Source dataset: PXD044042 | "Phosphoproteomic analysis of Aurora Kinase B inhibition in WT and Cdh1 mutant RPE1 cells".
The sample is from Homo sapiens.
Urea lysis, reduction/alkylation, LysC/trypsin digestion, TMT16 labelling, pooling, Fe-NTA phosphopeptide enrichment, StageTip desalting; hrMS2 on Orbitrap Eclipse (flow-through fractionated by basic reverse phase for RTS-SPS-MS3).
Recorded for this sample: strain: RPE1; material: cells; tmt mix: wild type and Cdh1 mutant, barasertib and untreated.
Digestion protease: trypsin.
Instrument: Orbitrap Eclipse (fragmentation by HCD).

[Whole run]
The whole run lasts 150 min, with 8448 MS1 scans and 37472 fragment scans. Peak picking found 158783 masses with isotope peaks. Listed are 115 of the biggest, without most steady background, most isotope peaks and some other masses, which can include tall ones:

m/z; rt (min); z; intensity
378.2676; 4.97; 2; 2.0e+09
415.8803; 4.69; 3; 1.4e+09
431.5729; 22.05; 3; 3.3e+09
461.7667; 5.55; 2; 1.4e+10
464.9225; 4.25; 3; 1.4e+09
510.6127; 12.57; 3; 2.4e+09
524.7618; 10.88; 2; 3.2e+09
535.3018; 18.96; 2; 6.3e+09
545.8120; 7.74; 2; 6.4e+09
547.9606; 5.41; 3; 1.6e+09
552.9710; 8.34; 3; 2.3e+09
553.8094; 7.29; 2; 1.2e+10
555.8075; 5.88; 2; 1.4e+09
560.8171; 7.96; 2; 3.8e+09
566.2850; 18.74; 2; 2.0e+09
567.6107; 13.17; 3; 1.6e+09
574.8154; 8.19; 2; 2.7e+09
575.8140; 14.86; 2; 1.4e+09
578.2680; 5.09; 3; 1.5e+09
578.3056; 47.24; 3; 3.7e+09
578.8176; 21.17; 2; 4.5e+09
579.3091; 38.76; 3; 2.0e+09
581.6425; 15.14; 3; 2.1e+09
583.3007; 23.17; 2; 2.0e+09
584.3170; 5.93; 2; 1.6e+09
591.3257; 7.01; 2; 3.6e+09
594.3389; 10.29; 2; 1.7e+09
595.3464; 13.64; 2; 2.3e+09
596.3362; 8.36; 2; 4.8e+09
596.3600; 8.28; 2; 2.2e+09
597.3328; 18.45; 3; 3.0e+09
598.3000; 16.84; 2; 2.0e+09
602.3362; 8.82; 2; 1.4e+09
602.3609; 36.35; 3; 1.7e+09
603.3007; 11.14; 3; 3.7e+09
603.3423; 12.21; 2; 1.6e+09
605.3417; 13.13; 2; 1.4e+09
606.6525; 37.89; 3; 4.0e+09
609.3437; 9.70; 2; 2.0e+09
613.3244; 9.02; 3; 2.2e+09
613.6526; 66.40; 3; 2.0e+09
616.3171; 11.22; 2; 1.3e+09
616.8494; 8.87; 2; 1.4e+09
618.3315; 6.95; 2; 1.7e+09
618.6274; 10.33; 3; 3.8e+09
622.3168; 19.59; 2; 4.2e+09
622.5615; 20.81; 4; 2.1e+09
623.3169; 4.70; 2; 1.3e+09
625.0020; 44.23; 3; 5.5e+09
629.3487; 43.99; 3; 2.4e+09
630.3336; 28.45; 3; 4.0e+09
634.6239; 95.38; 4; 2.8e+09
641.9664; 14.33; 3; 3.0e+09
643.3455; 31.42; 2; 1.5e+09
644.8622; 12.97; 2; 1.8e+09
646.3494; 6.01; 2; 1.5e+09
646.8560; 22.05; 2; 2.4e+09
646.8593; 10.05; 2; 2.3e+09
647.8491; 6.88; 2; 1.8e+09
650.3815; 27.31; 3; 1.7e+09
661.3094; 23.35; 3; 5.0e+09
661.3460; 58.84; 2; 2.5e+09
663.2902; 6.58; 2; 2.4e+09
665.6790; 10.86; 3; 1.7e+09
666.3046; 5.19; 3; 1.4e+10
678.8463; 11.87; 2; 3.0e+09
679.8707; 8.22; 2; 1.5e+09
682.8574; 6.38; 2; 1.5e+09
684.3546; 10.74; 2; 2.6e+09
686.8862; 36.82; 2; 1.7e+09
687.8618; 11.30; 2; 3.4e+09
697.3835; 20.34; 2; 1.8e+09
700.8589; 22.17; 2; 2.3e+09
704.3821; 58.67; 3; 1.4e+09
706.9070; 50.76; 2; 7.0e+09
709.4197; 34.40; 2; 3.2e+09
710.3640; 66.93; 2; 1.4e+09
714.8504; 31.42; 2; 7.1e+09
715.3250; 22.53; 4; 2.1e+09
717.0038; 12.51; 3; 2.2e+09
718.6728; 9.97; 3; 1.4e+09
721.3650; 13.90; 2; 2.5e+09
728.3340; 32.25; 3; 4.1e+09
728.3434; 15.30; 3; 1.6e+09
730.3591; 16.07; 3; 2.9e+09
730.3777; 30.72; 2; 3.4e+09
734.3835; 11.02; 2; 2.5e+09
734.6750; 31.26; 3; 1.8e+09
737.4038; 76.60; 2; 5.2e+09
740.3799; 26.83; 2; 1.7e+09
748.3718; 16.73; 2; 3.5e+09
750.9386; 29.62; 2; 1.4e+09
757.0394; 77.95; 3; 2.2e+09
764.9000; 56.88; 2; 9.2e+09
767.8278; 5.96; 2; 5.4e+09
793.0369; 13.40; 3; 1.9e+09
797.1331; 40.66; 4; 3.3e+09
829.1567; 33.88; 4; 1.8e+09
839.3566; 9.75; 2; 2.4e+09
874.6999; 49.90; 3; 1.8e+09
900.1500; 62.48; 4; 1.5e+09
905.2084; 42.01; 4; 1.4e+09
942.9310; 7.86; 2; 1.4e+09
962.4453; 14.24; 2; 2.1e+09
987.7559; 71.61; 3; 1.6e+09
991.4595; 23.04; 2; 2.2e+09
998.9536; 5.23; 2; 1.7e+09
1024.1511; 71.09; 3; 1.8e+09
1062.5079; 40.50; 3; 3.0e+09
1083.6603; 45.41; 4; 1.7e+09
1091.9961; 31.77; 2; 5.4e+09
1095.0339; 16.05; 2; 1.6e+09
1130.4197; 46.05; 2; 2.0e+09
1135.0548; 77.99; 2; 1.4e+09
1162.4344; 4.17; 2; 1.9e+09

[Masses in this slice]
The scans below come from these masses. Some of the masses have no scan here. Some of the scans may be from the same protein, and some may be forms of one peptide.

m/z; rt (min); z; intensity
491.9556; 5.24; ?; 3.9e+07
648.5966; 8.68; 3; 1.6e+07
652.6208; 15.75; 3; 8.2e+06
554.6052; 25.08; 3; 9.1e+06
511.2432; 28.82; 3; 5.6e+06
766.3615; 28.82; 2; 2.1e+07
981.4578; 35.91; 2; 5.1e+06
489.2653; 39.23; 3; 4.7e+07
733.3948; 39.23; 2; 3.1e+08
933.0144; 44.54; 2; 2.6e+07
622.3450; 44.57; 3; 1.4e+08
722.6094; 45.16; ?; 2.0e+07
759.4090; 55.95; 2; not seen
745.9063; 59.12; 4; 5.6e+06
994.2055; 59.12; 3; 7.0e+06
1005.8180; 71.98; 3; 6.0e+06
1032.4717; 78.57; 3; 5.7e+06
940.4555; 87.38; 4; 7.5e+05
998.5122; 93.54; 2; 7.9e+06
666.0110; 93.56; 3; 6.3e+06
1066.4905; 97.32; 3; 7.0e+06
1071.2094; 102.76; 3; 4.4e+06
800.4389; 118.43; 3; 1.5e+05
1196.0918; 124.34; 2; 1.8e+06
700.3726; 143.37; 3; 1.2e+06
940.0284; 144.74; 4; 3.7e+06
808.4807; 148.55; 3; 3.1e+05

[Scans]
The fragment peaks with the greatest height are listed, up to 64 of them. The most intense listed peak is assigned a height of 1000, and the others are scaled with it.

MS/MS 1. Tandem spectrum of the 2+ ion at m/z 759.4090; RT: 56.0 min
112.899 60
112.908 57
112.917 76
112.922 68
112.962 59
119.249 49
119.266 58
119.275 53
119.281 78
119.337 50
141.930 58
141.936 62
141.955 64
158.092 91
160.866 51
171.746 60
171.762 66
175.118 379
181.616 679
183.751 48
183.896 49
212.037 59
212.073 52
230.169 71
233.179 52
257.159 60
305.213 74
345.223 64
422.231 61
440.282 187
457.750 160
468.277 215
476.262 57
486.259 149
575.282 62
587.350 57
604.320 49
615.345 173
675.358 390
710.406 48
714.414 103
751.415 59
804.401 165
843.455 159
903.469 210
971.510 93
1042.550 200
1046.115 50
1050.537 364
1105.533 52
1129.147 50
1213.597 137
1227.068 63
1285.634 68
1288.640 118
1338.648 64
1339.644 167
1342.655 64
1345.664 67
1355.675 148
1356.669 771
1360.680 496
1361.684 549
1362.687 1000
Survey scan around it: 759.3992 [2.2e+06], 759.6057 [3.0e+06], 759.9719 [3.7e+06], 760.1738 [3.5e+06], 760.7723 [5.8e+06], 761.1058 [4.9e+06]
Proposed peptides: {"(tmtpro)-YFVEAGAMAVR": 0.99}
From: T-complex protein 1 subunit alpha (TCP1, P17987)
Interpreted peaks:
y(1)-NH3	158.092
y(1)	175.118
y(2)-NH3	257.159
cleaved tag	305.213
y(3)	345.223
a(1)	440.282
b(1)	468.277
y(4)	476.262
a(2)	587.350
y(6)	604.320
b(2)	615.345
y(7)	675.358
b(3)	714.414
y(8)	804.401
b(4)	843.455
y(9)	903.469
b(6)	971.510
b(7)	1042.550
y(10)	1050.537

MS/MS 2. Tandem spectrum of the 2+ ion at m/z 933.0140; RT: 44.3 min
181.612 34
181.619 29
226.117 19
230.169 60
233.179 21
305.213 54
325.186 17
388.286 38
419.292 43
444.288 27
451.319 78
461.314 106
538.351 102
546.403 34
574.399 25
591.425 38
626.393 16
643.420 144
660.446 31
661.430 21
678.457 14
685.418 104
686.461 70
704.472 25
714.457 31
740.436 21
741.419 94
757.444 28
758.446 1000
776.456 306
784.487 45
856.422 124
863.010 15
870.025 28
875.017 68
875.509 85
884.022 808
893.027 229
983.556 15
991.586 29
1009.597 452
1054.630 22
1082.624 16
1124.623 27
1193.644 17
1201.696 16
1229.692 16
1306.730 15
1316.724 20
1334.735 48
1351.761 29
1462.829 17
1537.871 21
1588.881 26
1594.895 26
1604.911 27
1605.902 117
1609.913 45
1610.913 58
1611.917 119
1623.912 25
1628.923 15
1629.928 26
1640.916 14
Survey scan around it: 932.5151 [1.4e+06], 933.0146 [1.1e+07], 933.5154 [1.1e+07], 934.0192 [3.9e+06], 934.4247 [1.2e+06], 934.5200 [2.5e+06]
Proposed peptides: {"(tmtpro)-RIS(ph)DPQVFSK(tmtpro)": 0.99}
From: Filamin A-interacting protein 1-like (FILIP1L, Q4L180)
Interpreted peaks:
internal-PQ	226.117
cleaved tag	305.213
internal-PQV	325.186
y(1)	451.319
b(1)	461.314
y(2)	538.351
a(2)	546.403
b(2)	574.399
b(3)-H3PO4	643.420
y(3)	685.418
b(4)-H3PO4	758.446
y(4)	784.487
b(4)	856.422
precursor-H3PO4++	884.022
b(6)-H3PO4	983.556
y(6)-H2O	991.586
y(6)	1009.597
b(7)-H3PO4	1082.624
y(7)	1124.623
y(8)-H3PO4	1193.644
b(8)-H3PO4	1229.692
y(9)-H3PO4	1306.730
b(9)-H3PO4	1316.724

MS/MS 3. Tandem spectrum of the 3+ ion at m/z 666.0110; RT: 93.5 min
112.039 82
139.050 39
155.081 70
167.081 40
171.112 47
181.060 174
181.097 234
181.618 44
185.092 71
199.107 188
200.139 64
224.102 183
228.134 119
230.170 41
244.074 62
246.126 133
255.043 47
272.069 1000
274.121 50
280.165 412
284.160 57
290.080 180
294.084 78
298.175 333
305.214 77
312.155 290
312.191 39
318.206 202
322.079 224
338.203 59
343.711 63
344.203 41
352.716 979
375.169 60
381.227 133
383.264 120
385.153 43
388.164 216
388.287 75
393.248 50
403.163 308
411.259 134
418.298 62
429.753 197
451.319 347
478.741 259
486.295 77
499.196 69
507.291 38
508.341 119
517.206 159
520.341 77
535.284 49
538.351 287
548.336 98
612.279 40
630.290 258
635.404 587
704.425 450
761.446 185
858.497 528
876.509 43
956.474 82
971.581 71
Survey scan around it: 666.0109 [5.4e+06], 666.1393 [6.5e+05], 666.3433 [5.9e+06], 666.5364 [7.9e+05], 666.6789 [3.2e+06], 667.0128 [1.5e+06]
Proposed peptides: {"(ac)-SC(cam)INLPTVLPGS(ph)PSK(tmtpro)": 0.99}
From: Thymidine kinase, cytosolic (TK1, P04183)
Interpreted peaks:
internal-PG	155.081
internal-PS-H2O	167.081
internal-PT-CO	171.112
internal-PT-H2O	181.097
internal-PS	185.092
internal-PT	199.107
internal-IN-CO	200.139
internal-IN	228.134
internal-C(cam)I-CO	246.126
b(2)-H2O	272.069
internal-C(cam)I	274.121
internal-PTV-H2O	280.165
b(2)	290.080
internal-PTV	298.175
cleaved tag	305.214
internal-LPT	312.191
y(3)++	318.206
internal-PGS(ph)	322.079
y(4)-H3PO4++	352.716
a(3)	375.169
y(5)-H3PO4++	381.227
b(3)-H2O	385.153
internal-C(cam)IN	388.164
b(3)	403.163
internal-LPTV	411.259
y(6)-H3PO4++	429.753
y(1)	451.319
y(6)++	478.741
y(7)-H3PO4++	486.295
b(4)-H2O	499.196
b(4)	517.206
y(2)-H2O	520.341
y(7)++	535.284
y(2)	538.351
b(5)-H2O	612.279
b(5)	630.290
y(3)	635.404
y(4)-H3PO4	704.425
y(5)-H3PO4	761.446
y(6)-H3PO4	858.497
y(6)	956.474
y(7)-H3PO4	971.581

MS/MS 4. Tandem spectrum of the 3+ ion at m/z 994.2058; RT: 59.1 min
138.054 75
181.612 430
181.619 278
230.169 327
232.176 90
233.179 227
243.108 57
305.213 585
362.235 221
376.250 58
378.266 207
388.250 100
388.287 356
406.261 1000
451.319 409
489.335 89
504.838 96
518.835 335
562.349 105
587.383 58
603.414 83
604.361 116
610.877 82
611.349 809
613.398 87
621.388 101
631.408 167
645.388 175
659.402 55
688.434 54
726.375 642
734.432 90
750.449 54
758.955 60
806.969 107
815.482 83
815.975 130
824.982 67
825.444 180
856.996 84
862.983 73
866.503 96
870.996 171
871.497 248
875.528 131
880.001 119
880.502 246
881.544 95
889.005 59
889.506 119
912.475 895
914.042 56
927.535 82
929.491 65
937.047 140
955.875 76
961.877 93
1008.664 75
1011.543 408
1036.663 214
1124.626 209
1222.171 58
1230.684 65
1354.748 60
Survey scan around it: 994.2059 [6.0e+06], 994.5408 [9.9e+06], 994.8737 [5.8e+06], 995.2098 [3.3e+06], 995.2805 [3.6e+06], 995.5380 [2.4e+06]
Proposed peptides: {"(tmtpro)-TPTK(tmtpro)PSS(ph)LNNQLVSVDC(cam)K(tmtpro)": 0.90, "(tmtpro)-TPTK(tmtpro)PS(ph)SLNNQLVSVDC(cam)K(tmtpro)": 0.10}
The fragments leave the site open.
From: Cysteine-rich motor neuron 1 protein (CRIM1, Q9NZV1)
Interpreted peaks under the best match:
internal-NQ	243.108
cleaved tag	305.213
a(1)	378.266
b(1)	406.261
y(1)	451.319
b(4)++	518.835
b(3)	604.361
b(6)++	610.877
y(2)	611.349
internal-PTK(tmtpro)-H2O	613.398
internal-PTK(tmtpro)	631.408
b(7)-H3PO4++	645.388
y(3)	726.375
b(9)-H3PO4++	758.955
b(10)-H3PO4++	815.975
y(4)	825.444
b(11)-H3PO4++	880.001
b(11)-H3PO4++ iso1	880.502
y(5)	912.475
a(4)	1008.664
y(6)	1011.543
b(4)	1036.663
y(7)	1124.626

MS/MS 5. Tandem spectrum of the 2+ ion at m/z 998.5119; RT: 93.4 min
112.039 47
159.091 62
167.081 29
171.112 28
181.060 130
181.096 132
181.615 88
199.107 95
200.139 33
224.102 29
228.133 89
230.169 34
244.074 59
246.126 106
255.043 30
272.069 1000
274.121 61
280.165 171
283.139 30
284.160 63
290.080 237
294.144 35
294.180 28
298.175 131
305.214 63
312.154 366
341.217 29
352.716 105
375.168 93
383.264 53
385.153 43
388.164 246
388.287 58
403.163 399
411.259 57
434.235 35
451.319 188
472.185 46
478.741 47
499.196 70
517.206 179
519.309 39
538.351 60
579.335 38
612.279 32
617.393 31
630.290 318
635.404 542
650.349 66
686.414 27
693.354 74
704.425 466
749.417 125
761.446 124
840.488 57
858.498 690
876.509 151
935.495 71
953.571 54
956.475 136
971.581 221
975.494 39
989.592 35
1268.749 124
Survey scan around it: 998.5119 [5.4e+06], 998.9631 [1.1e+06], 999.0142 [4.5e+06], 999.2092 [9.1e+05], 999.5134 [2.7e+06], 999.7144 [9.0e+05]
The same neutral mass as scan 3, in a different charge state and at about the same time. Recurring here: that scan's b(2), b(3), b(4), b(5), y(1), y(2), y(3) and y(6).
Proposed peptides: {"(ac)-SC(cam)INLPTVLPGS(ph)PSK(tmtpro)": 0.99}
From: Thymidine kinase, cytosolic (TK1, P04183)
Interpreted peaks:
internal-PT-CO	171.112
internal-PT-H2O	181.096
internal-PT	199.107
internal-IN-CO	200.139
internal-IN	228.133
internal-C(cam)I-CO	246.126
b(2)-H2O	272.069
internal-C(cam)I	274.121
internal-PTV-H2O	280.165
b(2)	290.080
internal-PTV	298.175
cleaved tag	305.214
internal-INL	341.217
a(3)	375.168
b(3)-H2O	385.153
internal-C(cam)IN	388.164
b(3)	403.163
internal-LPTV	411.259
y(1)	451.319
b(4)-H2O	499.196
b(4)	517.206
y(2)	538.351
b(5)-H2O	612.279
y(3)-H2O	617.393
b(5)	630.290
y(3)	635.404
y(4)-H3PO4	704.425
y(5)-H3PO4	761.446
y(6)-H3PO4	858.498
y(6)	956.475
y(7)-H3PO4	971.581
y(10)-H3PO4	1268.749

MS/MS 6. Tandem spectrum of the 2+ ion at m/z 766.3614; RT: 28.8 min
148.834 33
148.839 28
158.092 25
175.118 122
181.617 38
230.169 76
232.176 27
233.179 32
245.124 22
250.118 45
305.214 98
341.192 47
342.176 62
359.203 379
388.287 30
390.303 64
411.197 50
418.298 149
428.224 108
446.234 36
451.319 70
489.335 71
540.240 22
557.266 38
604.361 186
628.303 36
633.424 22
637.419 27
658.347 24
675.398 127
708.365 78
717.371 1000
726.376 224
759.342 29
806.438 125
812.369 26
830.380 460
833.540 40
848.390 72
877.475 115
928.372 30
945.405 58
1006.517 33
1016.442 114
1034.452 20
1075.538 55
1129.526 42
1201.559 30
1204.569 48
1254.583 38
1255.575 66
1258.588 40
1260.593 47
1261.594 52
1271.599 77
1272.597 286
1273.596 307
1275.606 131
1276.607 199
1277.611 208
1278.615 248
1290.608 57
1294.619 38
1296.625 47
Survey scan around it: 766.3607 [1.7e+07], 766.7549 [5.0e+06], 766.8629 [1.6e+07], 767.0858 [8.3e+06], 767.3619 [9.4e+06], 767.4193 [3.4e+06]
Proposed peptides: {"(tmtpro)-LADAMAES(ph)PSR": 0.99}
From: BCAS3 microtubule associated cell migration factor (BCAS3, Q9H6U6)
Interpreted peaks:
y(1)-NH3	158.092
y(1)	175.118
y(2)-NH3	245.124
cleaved tag	305.214
y(3)-H2O	341.192
y(3)-NH3	342.176
y(3)	359.203
a(1)	390.303
b(1)	418.298
y(4)-H3PO4	428.224
b(2)	489.335
y(5)-H3PO4	557.266
b(3)	604.361
y(6)-H3PO4	628.303
b(4)	675.398
precursor-H3PO4++	717.371
y(7)-H3PO4	759.342
b(5)	806.438
y(8)-H3PO4	830.380
b(6)	877.475
y(9)-H3PO4	945.405
b(7)	1006.517
y(10)-H3PO4	1016.442
b(8)-H3PO4	1075.538

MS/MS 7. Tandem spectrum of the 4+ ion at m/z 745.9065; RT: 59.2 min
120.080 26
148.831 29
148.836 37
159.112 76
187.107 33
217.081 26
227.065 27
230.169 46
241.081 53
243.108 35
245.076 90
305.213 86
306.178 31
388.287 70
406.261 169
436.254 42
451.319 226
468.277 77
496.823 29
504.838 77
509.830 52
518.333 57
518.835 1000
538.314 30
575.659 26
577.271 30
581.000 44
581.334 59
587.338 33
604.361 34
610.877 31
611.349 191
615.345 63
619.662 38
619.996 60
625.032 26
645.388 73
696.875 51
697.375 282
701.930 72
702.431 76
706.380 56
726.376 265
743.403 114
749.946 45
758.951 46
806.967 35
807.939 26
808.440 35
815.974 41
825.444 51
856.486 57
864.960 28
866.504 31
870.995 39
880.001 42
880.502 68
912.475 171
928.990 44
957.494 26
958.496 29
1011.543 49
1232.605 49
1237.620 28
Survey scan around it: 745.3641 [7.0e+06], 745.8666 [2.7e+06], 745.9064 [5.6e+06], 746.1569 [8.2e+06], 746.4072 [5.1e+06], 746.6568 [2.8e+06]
Same neutral mass as scan 4, at another charge and at about the same time. Recurring here: that scan's b(4)++, b(6)++, y(1), y(2), y(3), y(4), y(5) and y(6).
Proposed peptides: {"(tmtpro)-TPTK(tmtpro)PSS(ph)LNNQLVSVDC(cam)K(tmtpro)": 0.85, "(tmtpro)-TPTK(tmtpro)PS(ph)SLNNQLVSVDC(cam)K(tmtpro)": 0.15}
The fragments leave the site open.
From: Cysteine-rich motor neuron 1 protein (CRIM1, Q9NZV1)
Interpreted peaks under the best match:
internal-VS-CO	159.112
internal-VS	187.107
internal-NQ	243.108
cleaved tag	305.213
y(2)++	306.178
b(1)	406.261
y(1)	451.319
b(4)-H2O++	509.830
b(4)++	518.835
b(3)	604.361
b(6)++	610.877
y(2)	611.349
b(7)-H3PO4++	645.388
b(8)-H3PO4++	701.930
b(8)-H3PO4++ iso1	702.431
y(3)	726.376
b(9)-H3PO4++	758.951
b(9)++	807.939
b(9)++ iso1	808.440
b(10)-H3PO4++	815.974
y(4)	825.444
b(10)++	864.960
b(11)-H3PO4++	880.001
b(11)-H3PO4++ iso1	880.502
y(5)	912.475
b(11)++	928.990
y(6)	1011.543

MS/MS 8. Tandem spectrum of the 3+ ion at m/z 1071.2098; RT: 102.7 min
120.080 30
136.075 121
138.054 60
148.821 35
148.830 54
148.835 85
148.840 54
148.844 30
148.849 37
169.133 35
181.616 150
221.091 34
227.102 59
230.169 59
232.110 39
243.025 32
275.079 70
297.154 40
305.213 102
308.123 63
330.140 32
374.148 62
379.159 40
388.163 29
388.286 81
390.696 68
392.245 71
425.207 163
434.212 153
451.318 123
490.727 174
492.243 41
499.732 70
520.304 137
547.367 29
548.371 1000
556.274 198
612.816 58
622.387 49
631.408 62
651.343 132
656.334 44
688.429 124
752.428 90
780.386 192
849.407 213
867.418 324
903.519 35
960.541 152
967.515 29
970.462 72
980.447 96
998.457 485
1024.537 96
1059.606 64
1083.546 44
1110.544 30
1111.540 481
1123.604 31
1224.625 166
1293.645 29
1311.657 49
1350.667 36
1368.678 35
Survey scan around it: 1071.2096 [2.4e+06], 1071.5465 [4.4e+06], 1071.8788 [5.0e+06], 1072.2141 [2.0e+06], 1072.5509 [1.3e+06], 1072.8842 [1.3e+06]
Proposed peptides: {"(tmtpro)-SQMESMLISGYALNC(cam)VVGSQGM(ox)PK(tmtpro)": 0.99}
From: T-complex protein 1 subunit alpha (TCP1, P17987)
Interpreted peaks:
immonium Y	136.075
internal-GY	221.091
internal-NC(cam)	275.079
cleaved tag	305.213
internal-SGY	308.123
internal-GSQG	330.140
internal-NC(cam)V	374.148
internal-SGYA	379.159
internal-LNC(cam)	388.163
b(1)	392.245
y(1)	451.318
b(2)	520.304
y(2)	548.371
y(3)-CH4SO	631.408
b(3)	651.343
y(4)-CH4SO	688.429
y(4)	752.428
b(4)	780.386
b(5)-H2O	849.407
b(5)	867.418
y(6)-CH4SO	903.519
y(7)-CH4SO	960.541
y(6)	967.515
a(6)	970.462
b(6)-H2O	980.447
b(6)	998.457
y(7)	1024.537
y(8)-CH4SO	1059.606
a(7)	1083.546
b(7)	1111.540
y(8)	1123.604
b(8)	1224.625
b(9)-H2O	1293.645
b(9)	1311.657
b(10)-H2O	1350.667
b(10)	1368.678

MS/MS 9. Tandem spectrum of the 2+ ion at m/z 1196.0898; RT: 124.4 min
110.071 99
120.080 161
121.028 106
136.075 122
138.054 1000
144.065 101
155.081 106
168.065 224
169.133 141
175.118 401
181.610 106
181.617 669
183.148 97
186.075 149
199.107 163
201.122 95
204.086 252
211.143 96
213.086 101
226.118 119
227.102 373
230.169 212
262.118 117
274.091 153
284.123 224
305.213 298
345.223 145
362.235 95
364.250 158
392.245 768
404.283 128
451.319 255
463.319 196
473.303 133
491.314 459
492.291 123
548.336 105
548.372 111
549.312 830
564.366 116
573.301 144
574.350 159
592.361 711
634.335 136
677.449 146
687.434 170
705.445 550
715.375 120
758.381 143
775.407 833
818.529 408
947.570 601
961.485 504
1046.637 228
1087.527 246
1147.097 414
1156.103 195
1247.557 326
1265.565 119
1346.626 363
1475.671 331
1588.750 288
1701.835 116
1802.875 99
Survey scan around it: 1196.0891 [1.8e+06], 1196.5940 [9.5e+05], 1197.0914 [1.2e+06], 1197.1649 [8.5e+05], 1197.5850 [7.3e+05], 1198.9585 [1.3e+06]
Proposed peptides: {"(tmtpro)-SVTLLEVC(cam)GS(ph)WPEGFGLR": 0.99}
From: BCAS3 microtubule associated cell migration factor (BCAS3, Q9H6U6)
Interpreted peaks:
immonium F	120.080
y(1)	175.118
internal-PE-CO	199.107
internal-VT	201.122
internal-PE	227.102
internal-GFG	262.118
internal-PEG	284.123
cleaved tag	305.213
y(3)	345.223
a(1)	364.250
b(1)	392.245
a(2)	463.319
b(2)-H2O	473.303
b(2)	491.314
y(4)	492.291
y(5)	549.312
a(3)	564.366
b(3)-H2O	574.350
b(3)	592.361
a(4)	677.449
b(4)-H2O	687.434
b(4)	705.445
y(7)-NH3	758.381
y(7)	775.407
b(5)	818.529
b(6)	947.570
y(8)	961.485
b(7)	1046.637
y(10)-H3PO4	1087.527
precursor-H3PO4++	1147.097
y(11)-H3PO4	1247.557
y(12)-H3PO4	1346.626
y(13)-H3PO4	1475.671
y(14)-H3PO4	1588.750
y(15)-H3PO4	1701.835
y(16)-H3PO4	1802.875

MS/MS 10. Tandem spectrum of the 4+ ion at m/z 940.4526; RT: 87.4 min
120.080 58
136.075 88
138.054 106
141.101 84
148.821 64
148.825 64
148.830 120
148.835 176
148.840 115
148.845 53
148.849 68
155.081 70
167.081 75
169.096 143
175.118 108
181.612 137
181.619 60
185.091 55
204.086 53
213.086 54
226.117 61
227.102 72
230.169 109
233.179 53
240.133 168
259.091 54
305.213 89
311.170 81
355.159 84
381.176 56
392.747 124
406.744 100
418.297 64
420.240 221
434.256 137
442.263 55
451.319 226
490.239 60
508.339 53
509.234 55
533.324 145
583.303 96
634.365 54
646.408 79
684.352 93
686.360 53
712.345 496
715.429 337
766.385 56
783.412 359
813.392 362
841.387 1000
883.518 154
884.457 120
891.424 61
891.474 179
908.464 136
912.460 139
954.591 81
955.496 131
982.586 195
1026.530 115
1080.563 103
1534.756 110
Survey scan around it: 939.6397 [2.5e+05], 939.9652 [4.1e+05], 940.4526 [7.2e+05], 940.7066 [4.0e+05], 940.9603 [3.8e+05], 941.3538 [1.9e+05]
Proposed peptides: {"(tmtpro)-EVLS(ph)PAVPAAAPSSSMSEEPGPEQAATPPVWER": 0.90}
From: Isoform 2 of Zinc finger protein 414 (ZNF414, Q96IQ9-2) (or a close relative)
Interpreted peaks:
y(1)	175.118
internal-PAA	240.133
cleaved tag	305.213
internal-PAAA	311.170
internal-PEQ	355.159
internal-EPGP	381.176
b(1)	434.256
y(3)	490.239
internal-PGPEQ	509.234
b(2)	533.324
b(3)	646.408
y(5)	686.360
b(4)-H3PO4	715.429
y(6)-NH3	766.385
y(6)	783.412
b(6)-H3PO4	883.518
y(7)	884.457
y(8)	955.496
b(7)-H3PO4	982.586
y(9)	1026.530
b(7)	1080.563
y(14)	1534.756

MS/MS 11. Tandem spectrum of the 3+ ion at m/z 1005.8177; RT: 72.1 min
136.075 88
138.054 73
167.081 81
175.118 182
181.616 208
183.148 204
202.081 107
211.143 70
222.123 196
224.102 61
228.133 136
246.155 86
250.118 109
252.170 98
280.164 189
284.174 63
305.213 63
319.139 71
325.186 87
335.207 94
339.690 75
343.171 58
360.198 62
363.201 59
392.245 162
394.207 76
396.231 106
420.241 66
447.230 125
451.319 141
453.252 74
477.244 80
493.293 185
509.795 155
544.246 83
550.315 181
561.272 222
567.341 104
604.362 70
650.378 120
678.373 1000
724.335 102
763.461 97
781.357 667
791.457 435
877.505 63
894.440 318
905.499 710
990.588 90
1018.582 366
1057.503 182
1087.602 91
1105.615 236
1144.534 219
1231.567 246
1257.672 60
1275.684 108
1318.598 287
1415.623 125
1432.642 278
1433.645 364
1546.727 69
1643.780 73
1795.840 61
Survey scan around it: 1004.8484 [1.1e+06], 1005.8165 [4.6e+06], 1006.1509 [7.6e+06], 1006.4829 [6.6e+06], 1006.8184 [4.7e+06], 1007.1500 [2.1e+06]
Proposed peptides: {"(tmtpro)-STGQLNLSTS(ph)PINSSSYLGYNSNAR": 0.90, "(tmtpro)-STGQLNLST(ph)SPINSSSYLGYNSNAR": 0.05}
The fragments leave the site open.
From: Protein furry homolog-like (FRYL, O94915)
Interpreted peaks under the best match:
immonium Y	136.075
y(1)	175.118
internal-PI-CO	183.148
internal-NS	202.081
internal-PI	211.143
internal-LN	228.133
y(2)	246.155
cleaved tag	305.213
internal-PIN	325.186
y(3)-NH3	343.171
y(3)	360.198
b(1)	392.245
y(4)	447.230
b(2)	493.293
y(5)-NH3	544.246
b(3)	550.315
y(5)	561.272
a(4)	650.378
b(4)	678.373
y(6)	724.335
a(5)	763.461
y(7)	781.357
b(5)	791.457
a(6)	877.505
y(8)	894.440
b(6)	905.499
a(7)	990.588
b(7)	1018.582
y(9)	1057.503
b(8)-H2O	1087.602
b(8)	1105.615
y(10)	1144.534
y(11)	1231.567
b(10)-H3PO4	1275.684
y(12)	1318.598
y(13)-NH3	1415.623
y(13)	1432.642
y(13) iso1	1433.645

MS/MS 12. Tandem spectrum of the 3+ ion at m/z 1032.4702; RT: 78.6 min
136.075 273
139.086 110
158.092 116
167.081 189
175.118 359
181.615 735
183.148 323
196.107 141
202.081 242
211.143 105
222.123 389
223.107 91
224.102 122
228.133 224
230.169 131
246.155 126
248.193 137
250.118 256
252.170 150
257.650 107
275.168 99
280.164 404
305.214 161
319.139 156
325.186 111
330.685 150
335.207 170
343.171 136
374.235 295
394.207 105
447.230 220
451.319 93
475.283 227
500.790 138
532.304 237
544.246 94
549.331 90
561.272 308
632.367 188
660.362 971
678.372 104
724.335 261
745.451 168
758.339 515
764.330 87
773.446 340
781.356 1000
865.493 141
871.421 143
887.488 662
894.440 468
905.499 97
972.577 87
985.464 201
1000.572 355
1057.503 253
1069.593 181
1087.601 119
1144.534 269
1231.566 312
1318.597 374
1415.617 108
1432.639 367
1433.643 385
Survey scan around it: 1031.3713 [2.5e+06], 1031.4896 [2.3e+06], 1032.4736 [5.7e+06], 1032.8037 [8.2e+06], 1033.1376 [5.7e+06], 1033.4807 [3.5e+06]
Against scan 11, the neutral mass is about 79.96 Da heavier. Shared peaks include that scan's y(6), y(7), y(8), y(9), y(10), y(11), y(12) and y(13). Shifted by that mass: scan 11's b(4) to 758.339, b(5) to 871.421, b(6) to 985.464.
Proposed peptides: {"(tmtpro)-S(ph)TGQLNLSTS(ph)PINSSSYLGYNSNAR": 0.75, "(tmtpro)-ST(ph)GQLNLSTS(ph)PINSSSYLGYNSNAR": 0.10, "(tmtpro)-S(ph)TGQLNLST(ph)SPINSSSYLGYNSNAR": 0.10}
The fragments leave the site open.
From: Protein furry homolog-like (FRYL, O94915)
Interpreted peaks under the best match:
immonium Y	136.075
y(1)-NH3	158.092
y(1)	175.118
internal-PI-CO	183.148
internal-NS	202.081
internal-PI	211.143
internal-LN	228.133
y(2)	246.155
cleaved tag	305.214
internal-PIN	325.186
y(3)-NH3	343.171
y(4)	447.230
b(2)-H3PO4	475.283
b(3)-H3PO4	532.304
y(5)-NH3	544.246
y(5)	561.272
b(4)-H3PO4	660.362
y(6)	724.335
b(4)	758.339
y(7)-NH3	764.330
b(5)-H3PO4	773.446
y(7)	781.356
b(5)	871.421
b(6)-H3PO4	887.488
y(8)	894.440
b(6)	985.464
b(7)-H3PO4	1000.572
y(9)	1057.503
b(8)-H3PO4	1087.601
y(10)	1144.534
y(11)	1231.566
y(12)	1318.597
y(13)-NH3	1415.617
y(13)	1432.639
y(13) iso1	1433.643

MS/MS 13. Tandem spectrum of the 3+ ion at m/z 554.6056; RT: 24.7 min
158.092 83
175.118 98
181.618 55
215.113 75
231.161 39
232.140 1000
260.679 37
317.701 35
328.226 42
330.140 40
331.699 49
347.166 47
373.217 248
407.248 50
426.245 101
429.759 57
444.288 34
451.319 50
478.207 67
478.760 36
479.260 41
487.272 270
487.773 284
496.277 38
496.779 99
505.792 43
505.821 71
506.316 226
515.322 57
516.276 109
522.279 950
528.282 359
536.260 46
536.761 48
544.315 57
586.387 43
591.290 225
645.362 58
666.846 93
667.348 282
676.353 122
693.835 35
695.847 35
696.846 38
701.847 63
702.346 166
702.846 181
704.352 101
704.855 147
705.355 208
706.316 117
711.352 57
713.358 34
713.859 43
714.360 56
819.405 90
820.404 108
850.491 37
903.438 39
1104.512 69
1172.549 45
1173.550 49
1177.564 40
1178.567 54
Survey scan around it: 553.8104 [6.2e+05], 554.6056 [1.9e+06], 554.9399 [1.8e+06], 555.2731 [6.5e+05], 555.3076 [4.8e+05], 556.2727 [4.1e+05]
Proposed peptides: {"(tmtpro)-RSNT(ph)LDIMDGR": 0.99}
From: Protein furry homolog-like (FRYL, O94915)
Interpreted peaks:
y(1)-NH3	158.092
y(1)	175.118
y(2)-NH3	215.113
b(1)++	231.161
y(2)	232.140
y(3)-NH3	330.140
b(3)++	331.699
y(3)	347.166
b(4)-H3PO4++	373.217
b(5)-H3PO4++	429.759
y(4)	478.207
b(6)-H3PO4++	487.272
b(6)-H3PO4++ iso1	487.773
b(6)++	536.260
b(6)++ iso1	536.761
y(5)	591.290
b(3)-NH3	645.362
b(9)-H3PO4++	666.846
y(6)	706.316
y(7)	819.405

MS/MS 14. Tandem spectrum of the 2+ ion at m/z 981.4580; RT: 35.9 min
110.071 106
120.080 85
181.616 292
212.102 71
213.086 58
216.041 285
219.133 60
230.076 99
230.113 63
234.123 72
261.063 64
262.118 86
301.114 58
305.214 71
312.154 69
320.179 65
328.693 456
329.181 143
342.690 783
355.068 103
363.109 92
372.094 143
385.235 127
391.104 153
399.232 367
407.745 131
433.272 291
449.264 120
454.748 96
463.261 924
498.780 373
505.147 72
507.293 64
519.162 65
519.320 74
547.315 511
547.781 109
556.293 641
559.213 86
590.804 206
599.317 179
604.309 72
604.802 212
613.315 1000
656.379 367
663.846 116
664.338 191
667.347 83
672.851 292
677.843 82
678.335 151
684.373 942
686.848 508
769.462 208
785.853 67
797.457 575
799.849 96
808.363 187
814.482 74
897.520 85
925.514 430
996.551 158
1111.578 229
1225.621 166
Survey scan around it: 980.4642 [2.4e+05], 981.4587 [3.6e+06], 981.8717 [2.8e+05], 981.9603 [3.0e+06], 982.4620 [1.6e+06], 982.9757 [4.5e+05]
Proposed peptides: {"(tmtpro)-QNHLQADNFY(ph)QTV": 0.99}
From: Cysteine-rich motor neuron 1 protein (CRIM1, Q9NZV1)
Interpreted peaks:
immonium H	110.071
immonium F	120.080
internal-QT-H2O	212.102
immonium Y(ph)	216.041
y(2)	219.133
internal-DN	230.076
internal-QT	230.113
internal-NF-CO	234.123
internal-NF	262.118
internal-ADN	301.114
cleaved tag	305.214
y(3)-H2O	329.181
internal-FY(ph)-CO	363.109
internal-Y(ph)Q	372.094
internal-FY(ph)	391.104
b(1)	433.272
b(6)++	498.780
internal-NFY(ph)	505.147
internal-FY(ph)Q	519.162
a(2)	519.320
b(2)	547.315
b(7)-NH3++	547.781
b(7)++	556.293
b(8)-H2O++	604.309
b(8)-NH3++	604.802
b(8)++	613.315
a(3)	656.379
b(3)-NH3	667.347
b(9)-H2O++	677.843
b(9)-NH3++	678.335
b(3)	684.373
b(9)++	686.848
a(4)	769.462
b(4)	797.457
b(10)-NH3++	799.849
b(10)++	808.363
a(5)	897.520
b(5)	925.514
b(6)	996.551
b(7)	1111.578
b(8)	1225.621

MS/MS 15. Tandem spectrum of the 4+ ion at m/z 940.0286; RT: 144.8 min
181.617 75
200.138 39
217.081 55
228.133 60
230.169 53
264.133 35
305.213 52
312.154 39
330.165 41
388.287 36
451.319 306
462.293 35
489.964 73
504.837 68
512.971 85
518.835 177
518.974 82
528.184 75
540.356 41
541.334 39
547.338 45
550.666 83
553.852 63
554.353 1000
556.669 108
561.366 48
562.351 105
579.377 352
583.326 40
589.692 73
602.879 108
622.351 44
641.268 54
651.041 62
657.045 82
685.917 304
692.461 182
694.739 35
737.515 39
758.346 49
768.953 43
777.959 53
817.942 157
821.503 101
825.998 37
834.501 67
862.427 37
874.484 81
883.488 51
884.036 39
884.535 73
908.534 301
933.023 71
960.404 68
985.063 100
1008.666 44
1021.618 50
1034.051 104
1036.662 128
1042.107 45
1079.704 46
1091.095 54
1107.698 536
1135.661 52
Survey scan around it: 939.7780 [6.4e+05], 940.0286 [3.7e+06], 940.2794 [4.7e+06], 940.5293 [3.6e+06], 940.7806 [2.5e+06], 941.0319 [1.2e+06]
Proposed peptides: {"(tmtpro)-K(tmtpro)EGLAPPS(ph)PSLVSDLLSELNISEIQK(tmtpro)": 0.98}
From: Protein bicaudal D homolog 2 (BICD2, Q8TD16)
Interpreted peaks:
internal-LN-CO	200.138
internal-SE	217.081
internal-LN	228.133
cleaved tag	305.213
internal-LSE-H2O	312.154
internal-LSE	330.165
y(1)	451.319
b(3)++	462.293
b(4)++	518.835
b(5)++	554.353
y(2)-H2O	561.366
y(2)-NH3	562.351
y(2)	579.377
b(6)++	602.879
b(8)-H3PO4++	685.917
y(3)	692.461
b(1)	737.515
b(10)-H3PO4++	777.959
b(10)-H2O++	817.942
y(4)	821.503
b(11)-H3PO4++	834.501
b(11)-H2O++	874.484
b(11)++	883.488
b(12)-H3PO4++	884.036
b(12)-H3PO4++ iso1	884.535
y(5)	908.534
b(12)++	933.023
b(14)-H3PO4++	985.063
a(4)	1008.666
y(6)	1021.618
b(14)++	1034.051
b(4)	1036.662
a(5)	1079.704
b(5)	1107.698
y(7)	1135.661

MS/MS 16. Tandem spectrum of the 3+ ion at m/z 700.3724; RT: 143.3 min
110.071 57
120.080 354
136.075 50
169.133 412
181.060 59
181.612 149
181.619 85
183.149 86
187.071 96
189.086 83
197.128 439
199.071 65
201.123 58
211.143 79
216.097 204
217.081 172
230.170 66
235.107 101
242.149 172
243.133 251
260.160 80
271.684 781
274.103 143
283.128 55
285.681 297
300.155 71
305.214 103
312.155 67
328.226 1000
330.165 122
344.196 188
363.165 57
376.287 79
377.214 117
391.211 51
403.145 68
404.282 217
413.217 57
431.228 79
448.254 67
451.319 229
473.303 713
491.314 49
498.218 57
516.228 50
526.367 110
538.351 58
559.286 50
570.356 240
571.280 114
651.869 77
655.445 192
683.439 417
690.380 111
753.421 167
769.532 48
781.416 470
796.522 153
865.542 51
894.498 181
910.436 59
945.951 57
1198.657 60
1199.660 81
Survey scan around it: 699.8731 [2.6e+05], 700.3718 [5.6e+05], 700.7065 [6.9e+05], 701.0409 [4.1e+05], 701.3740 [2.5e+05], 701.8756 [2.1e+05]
Proposed peptides: {"(tmtpro)-VS(ph)PLLSEGELPVFSQL": 0.99}
From: Isoform 2 of Zinc finger protein 414 (ZNF414, Q96IQ9-2)
Interpreted peaks:
immonium F	120.080
y(2)-H2O	242.149
y(2)-NH3	243.133
y(2)	260.160
internal-SEG	274.103
internal-GEL	300.155
cleaved tag	305.214
y(3)-NH3	330.165
internal-PVF	344.196
internal-FSQ	363.165
a(1)	376.287
internal-SEGE	403.145
b(1)	404.282
internal-PVFS	431.228
b(2)-H3PO4	473.303
internal-PVFSQ	559.286
b(3)-H3PO4	570.356
b(2)	571.280
b(4)-H3PO4	683.439
y(6)	690.380
a(4)	753.421
b(4)	781.416
b(5)-H3PO4	796.522
b(5)	894.498
b(9)-H3PO4	1198.657
b(9)-H3PO4 iso1	1199.660

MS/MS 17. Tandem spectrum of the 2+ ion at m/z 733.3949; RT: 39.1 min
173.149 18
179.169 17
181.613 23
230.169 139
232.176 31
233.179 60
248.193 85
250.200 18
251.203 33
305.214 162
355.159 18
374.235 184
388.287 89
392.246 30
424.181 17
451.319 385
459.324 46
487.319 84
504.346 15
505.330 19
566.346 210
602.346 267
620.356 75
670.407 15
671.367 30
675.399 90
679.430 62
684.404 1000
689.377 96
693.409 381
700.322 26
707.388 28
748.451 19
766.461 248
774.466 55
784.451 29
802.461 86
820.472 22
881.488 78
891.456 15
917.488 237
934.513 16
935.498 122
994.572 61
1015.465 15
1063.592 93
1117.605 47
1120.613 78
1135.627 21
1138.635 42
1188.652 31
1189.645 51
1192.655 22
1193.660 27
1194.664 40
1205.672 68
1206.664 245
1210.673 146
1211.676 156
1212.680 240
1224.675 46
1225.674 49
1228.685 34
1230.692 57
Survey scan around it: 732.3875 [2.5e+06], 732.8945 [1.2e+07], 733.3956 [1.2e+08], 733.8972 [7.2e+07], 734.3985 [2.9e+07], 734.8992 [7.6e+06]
Proposed peptides: {"(tmtpro)-S(ph)LDSIDK(tmtpro)": 0.90, "(tmtpro)-S(ph)LDSLDK(tmtpro)": 0.10}
The I/L forms fit the peaks equally well.
From: Protein furry homolog-like (FRYL, O94915) (or a close relative)
Interpreted peaks under the best match:
cleaved tag	305.214
y(1)	451.319
b(2)-H3PO4	487.319
y(2)	566.346
b(3)-H3PO4	602.346
y(3)	679.430
precursor-H3PO4++	684.404
b(4)-H3PO4	689.377
b(3)	700.322
y(4)-H2O	748.451
y(4)	766.461
b(5)-H3PO4	802.461
y(5)	881.488
b(6)-H3PO4	917.488
y(6)	994.572
b(6)	1015.465

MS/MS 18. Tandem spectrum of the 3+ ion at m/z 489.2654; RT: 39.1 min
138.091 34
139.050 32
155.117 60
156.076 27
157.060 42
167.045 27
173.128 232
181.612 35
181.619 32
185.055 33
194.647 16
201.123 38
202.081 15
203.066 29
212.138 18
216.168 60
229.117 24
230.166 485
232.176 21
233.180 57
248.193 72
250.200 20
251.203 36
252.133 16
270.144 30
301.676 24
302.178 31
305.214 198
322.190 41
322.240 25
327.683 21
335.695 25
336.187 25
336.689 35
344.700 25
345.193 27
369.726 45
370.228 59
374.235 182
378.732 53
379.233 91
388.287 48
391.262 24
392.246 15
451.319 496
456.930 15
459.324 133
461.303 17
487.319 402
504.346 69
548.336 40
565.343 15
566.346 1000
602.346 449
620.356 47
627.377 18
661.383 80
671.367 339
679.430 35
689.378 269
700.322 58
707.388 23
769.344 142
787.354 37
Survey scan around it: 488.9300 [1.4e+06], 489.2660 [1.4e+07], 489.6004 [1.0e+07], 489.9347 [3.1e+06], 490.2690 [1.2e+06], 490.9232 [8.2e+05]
Same neutral mass as scan 17, at another charge and at about the same time. Recurring here: scan 17's b(3), y(1), y(2) and y(3).
Proposed peptides: {"(tmtpro)-S(ph)LDSIDK(tmtpro)": 0.90, "(tmtpro)-S(ph)LDSLDK(tmtpro)": 0.10}
The I/L forms fit the peaks equally well.
From: Protein furry homolog-like (FRYL, O94915) (or a close relative)
Interpreted peaks under the best match:
internal-SI-CO	173.128
internal-DS-H2O	185.055
internal-SI	201.123
internal-DS	203.066
internal-LD	229.117
cleaved tag	305.214
y(1)	451.319
b(2)-H3PO4	487.319
y(2)-H2O	548.336
y(2)	566.346
b(3)-H3PO4	602.346
y(3)	679.430
b(4)-H3PO4	689.378
b(3)	700.322
b(4)-H2O	769.344
b(4)	787.354

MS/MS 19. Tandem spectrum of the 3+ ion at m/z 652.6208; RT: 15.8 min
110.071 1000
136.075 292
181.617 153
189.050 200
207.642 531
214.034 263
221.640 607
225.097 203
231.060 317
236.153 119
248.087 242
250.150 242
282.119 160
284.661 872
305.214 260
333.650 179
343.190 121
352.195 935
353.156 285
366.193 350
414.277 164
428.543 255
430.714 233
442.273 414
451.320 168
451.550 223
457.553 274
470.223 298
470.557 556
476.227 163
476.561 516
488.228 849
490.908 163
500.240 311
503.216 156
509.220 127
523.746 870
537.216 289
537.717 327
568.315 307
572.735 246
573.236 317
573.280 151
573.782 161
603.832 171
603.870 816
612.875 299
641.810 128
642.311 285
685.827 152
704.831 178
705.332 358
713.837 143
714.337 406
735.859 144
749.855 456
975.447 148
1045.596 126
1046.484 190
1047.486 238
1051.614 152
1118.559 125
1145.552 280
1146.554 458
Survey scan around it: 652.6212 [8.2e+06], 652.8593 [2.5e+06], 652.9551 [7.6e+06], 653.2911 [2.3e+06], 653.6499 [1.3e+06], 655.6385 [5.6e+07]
Proposed peptides: {"(tmtpro)-HGS(ph)YEDAVHSGALND": 0.99}
From: T-complex protein 1 subunit alpha (TCP1, P17987)
Interpreted peaks:
immonium H	110.071
immonium Y	136.075
b(1)++	221.640
internal-HS	225.097
y(2)-NH3	231.060
y(2)	248.087
b(2)++	250.150
internal-HSG	282.119
b(3)-H3PO4++	284.661
cleaved tag	305.214
b(3)++	333.650
internal-HSGA	353.156
b(4)-H3PO4++	366.193
a(1)	414.277
b(5)-H3PO4++	430.714
b(1)	442.273
b(6)-H3PO4++	488.228
b(7)-H3PO4++	523.746
b(6)++	537.216
b(6)++ iso1	537.717
b(3)-H3PO4	568.315
b(7)++	572.735
b(7)++ iso1	573.236
b(8)-H3PO4++	573.280
b(8)-H3PO4++ iso1	573.782
b(9)-H3PO4++	641.810
b(11)-H3PO4++	713.837
b(6)-H3PO4	975.447
b(7)-H3PO4	1046.484
b(7)-H3PO4 iso1	1047.486
b(8)-H3PO4	1145.552

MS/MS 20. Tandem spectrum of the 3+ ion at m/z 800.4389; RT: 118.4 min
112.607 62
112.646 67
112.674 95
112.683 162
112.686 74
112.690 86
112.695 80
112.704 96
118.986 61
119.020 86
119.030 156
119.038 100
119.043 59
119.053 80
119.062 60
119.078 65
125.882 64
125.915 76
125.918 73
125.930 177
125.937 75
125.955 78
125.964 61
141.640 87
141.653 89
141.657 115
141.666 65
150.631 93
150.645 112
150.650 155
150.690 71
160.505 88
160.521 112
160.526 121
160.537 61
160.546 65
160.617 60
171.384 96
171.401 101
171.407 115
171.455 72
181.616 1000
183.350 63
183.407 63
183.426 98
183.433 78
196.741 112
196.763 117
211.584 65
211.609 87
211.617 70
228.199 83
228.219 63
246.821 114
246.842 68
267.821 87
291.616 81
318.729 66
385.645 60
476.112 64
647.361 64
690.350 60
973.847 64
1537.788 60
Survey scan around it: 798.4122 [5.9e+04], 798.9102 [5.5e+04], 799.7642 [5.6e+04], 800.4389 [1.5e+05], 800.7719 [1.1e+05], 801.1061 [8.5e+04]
Proposed peptides: not identified

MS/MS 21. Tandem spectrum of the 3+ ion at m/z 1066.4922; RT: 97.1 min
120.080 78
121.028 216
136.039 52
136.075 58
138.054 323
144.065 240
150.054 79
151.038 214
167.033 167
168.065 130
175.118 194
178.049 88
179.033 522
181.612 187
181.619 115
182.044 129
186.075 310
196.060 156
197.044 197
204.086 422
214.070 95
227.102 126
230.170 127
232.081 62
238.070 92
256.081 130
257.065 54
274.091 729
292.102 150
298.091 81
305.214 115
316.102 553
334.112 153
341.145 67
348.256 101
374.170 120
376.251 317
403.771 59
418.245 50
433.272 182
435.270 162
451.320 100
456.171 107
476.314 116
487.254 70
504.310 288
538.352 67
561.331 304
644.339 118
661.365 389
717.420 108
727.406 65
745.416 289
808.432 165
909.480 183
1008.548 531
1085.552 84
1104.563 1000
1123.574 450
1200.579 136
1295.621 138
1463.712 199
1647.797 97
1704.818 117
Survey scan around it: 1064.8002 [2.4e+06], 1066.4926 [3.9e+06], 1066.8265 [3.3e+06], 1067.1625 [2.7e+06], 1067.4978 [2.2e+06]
Proposed peptides: unidentified

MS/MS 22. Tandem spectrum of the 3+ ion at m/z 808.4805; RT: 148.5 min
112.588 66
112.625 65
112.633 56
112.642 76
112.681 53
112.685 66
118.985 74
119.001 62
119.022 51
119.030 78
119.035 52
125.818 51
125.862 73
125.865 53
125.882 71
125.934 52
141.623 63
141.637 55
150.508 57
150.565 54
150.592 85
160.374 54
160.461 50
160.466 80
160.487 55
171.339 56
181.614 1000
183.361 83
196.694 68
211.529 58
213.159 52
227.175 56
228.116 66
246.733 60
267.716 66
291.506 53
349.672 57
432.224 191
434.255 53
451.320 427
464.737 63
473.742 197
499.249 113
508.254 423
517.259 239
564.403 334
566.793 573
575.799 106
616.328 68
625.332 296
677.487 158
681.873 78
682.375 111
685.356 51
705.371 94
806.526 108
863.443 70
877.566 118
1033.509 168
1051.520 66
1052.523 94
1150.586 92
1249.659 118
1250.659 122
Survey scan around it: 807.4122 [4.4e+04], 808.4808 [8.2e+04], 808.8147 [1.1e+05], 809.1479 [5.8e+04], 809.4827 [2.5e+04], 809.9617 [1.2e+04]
Proposed peptides: {"(tmtpro)-EVGDGTTSVVIIAAELLK(tmtpro)": 0.99}
From: T-complex protein 1 subunit alpha (TCP1, P17987)
Interpreted peaks:
b(1)	434.255
y(1)	451.320
y(2)	564.403
y(3)	677.487
b(4)	705.371
y(4)	806.526
b(6)	863.443
y(5)	877.566
b(8)-H2O	1033.509
b(8)	1051.520
b(9)	1150.586
b(10)	1249.659
b(10) iso1	1250.659

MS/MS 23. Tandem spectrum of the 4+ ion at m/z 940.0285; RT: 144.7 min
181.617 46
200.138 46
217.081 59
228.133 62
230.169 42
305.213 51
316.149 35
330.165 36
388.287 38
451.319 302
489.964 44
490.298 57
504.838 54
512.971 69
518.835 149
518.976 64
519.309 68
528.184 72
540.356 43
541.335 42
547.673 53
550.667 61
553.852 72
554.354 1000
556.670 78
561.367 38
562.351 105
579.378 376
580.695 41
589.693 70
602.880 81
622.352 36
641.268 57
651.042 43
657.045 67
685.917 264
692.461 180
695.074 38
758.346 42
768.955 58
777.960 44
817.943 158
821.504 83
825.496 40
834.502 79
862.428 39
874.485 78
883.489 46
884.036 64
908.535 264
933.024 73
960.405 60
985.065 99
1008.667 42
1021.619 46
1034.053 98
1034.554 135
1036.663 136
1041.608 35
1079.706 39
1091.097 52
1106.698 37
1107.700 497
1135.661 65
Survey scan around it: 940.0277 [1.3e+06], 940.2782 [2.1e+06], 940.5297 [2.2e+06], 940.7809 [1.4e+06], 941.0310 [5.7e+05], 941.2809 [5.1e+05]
The same precursor as scan 15 and at about the same time. Recurring here: scan 15's b(14)++, y(1), y(2), y(3), y(4), y(5), y(6) and y(7).
Proposed peptides: {"(tmtpro)-K(tmtpro)EGLAPPS(ph)PSLVSDLLSELNISEIQK(tmtpro)": 0.98}
From: Protein bicaudal D homolog 2 (BICD2, Q8TD16)
Interpreted peaks:
internal-LN-CO	200.138
internal-SE	217.081
internal-LN	228.133
cleaved tag	305.213
internal-SDL	316.149
internal-LSE	330.165
y(1)	451.319
b(4)++	518.835
b(5)++	554.354
y(2)-H2O	561.367
y(2)-NH3	562.351
y(2)	579.378
b(6)++	602.880
b(8)-H3PO4++	685.917
y(3)	692.461
b(10)-H3PO4++	777.960
b(10)-H2O++	817.943
y(4)	821.504
b(11)-H3PO4++	834.502
b(11)-H2O++	874.485
b(11)++	883.489
b(12)-H3PO4++	884.036
y(5)	908.535
b(12)++	933.024
b(14)-H3PO4++	985.065
a(4)	1008.667
y(6)	1021.619
b(14)++	1034.053
b(14)++ iso1	1034.554
b(4)	1036.663
b(15)-H3PO4++	1041.608
a(5)	1079.706
b(5)	1107.700
y(7)	1135.661

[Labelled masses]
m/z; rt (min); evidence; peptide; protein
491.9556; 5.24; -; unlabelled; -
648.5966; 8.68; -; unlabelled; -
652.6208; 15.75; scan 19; (tmtpro)-HGS(ph)YEDAVHSGALND; TCP1
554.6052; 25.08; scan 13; (tmtpro)-RSNT(ph)LDIMDGR; FRYL
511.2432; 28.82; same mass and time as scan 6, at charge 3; (tmtpro)-LADAMAES(ph)PSR; BCAS3
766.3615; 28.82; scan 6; (tmtpro)-LADAMAES(ph)PSR; BCAS3
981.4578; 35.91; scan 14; (tmtpro)-QNHLQADNFY(ph)QTV; CRIM1
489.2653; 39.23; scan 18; (tmtpro)-S(ph)LDSIDK(tmtpro); FRYL (or a close relative)
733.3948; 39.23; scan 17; (tmtpro)-S(ph)LDSIDK(tmtpro); FRYL (or a close relative)
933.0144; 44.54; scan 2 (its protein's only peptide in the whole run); (tmtpro)-RIS(ph)DPQVFSK(tmtpro); FILIP1L (rests on one peptide)
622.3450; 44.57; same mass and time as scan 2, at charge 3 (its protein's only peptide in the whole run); (tmtpro)-RIS(ph)DPQVFSK(tmtpro); FILIP1L (rests on one peptide)
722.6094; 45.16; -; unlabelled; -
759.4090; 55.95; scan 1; (tmtpro)-YFVEAGAMAVR; TCP1
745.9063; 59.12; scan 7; (tmtpro)-TPTK(tmtpro)PSS(ph)LNNQLVSVDC(cam)K(tmtpro) (site uncertain); CRIM1
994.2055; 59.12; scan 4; (tmtpro)-TPTK(tmtpro)PSS(ph)LNNQLVSVDC(cam)K(tmtpro) (site uncertain); CRIM1
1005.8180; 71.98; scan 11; (tmtpro)-STGQLNLSTS(ph)PINSSSYLGYNSNAR (site uncertain); FRYL
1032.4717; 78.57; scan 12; (tmtpro)-S(ph)TGQLNLSTS(ph)PINSSSYLGYNSNAR (site uncertain); FRYL
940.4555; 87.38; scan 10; (tmtpro)-EVLS(ph)PAVPAAAPSSSMSEEPGPEQAATPPVWER; ZNF414 (or a close relative)
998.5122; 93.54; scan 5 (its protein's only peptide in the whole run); (ac)-SC(cam)INLPTVLPGS(ph)PSK(tmtpro); TK1 (rests on one peptide)
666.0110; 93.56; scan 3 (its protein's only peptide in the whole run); (ac)-SC(cam)INLPTVLPGS(ph)PSK(tmtpro); TK1 (rests on one peptide)
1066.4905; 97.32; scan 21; unlabelled; -
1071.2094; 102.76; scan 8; (tmtpro)-SQMESMLISGYALNC(cam)VVGSQGM(ox)PK(tmtpro); TCP1
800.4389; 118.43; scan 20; unlabelled; -
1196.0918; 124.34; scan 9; (tmtpro)-SVTLLEVC(cam)GS(ph)WPEGFGLR; BCAS3
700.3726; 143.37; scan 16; (tmtpro)-VS(ph)PLLSEGELPVFSQL; ZNF414
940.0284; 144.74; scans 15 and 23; (tmtpro)-K(tmtpro)EGLAPPS(ph)PSLVSDLLSELNISEIQK(tmtpro); BICD2
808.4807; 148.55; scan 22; (tmtpro)-EVGDGTTSVVIIAAELLK(tmtpro); TCP1

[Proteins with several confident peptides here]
- Scans 1, 8, 19 and 22: 4 peptides of T-complex protein 1 subunit alpha (TCP1, P17987). These scans cover residues 85-102, 204-227, 299-309 and 542-556 of its 556 residues.
- Scans 4, 7 and 14: 2 peptides of Cysteine-rich motor neuron 1 protein (CRIM1, Q9NZV1). These scans cover residues 975-992 and 1024-1036 of its 1036 residues.
- Scans 6 and 9: 2 peptides of BCAS3 microtubule associated cell migration factor (BCAS3, Q9H6U6). These scans cover residues 829-846 and 862-872 of its 928 residues.
- Scans 10 and 16: 2 peptides of Isoform 2 of Zinc finger protein 414 (ZNF414, Q96IQ9-2). These scans cover residues 26-58 and 375-390 of its 390 residues. 1 of the peptides could also come from a close relative.
- Scans 11, 12, 13, 17 and 18: 3 peptides of Protein furry homolog-like (FRYL, O94915). These scans cover residues 1914-1938, 1956-1966 and 2454-2460 of its 3013 residues. 1 of the peptides could also come from a close relative.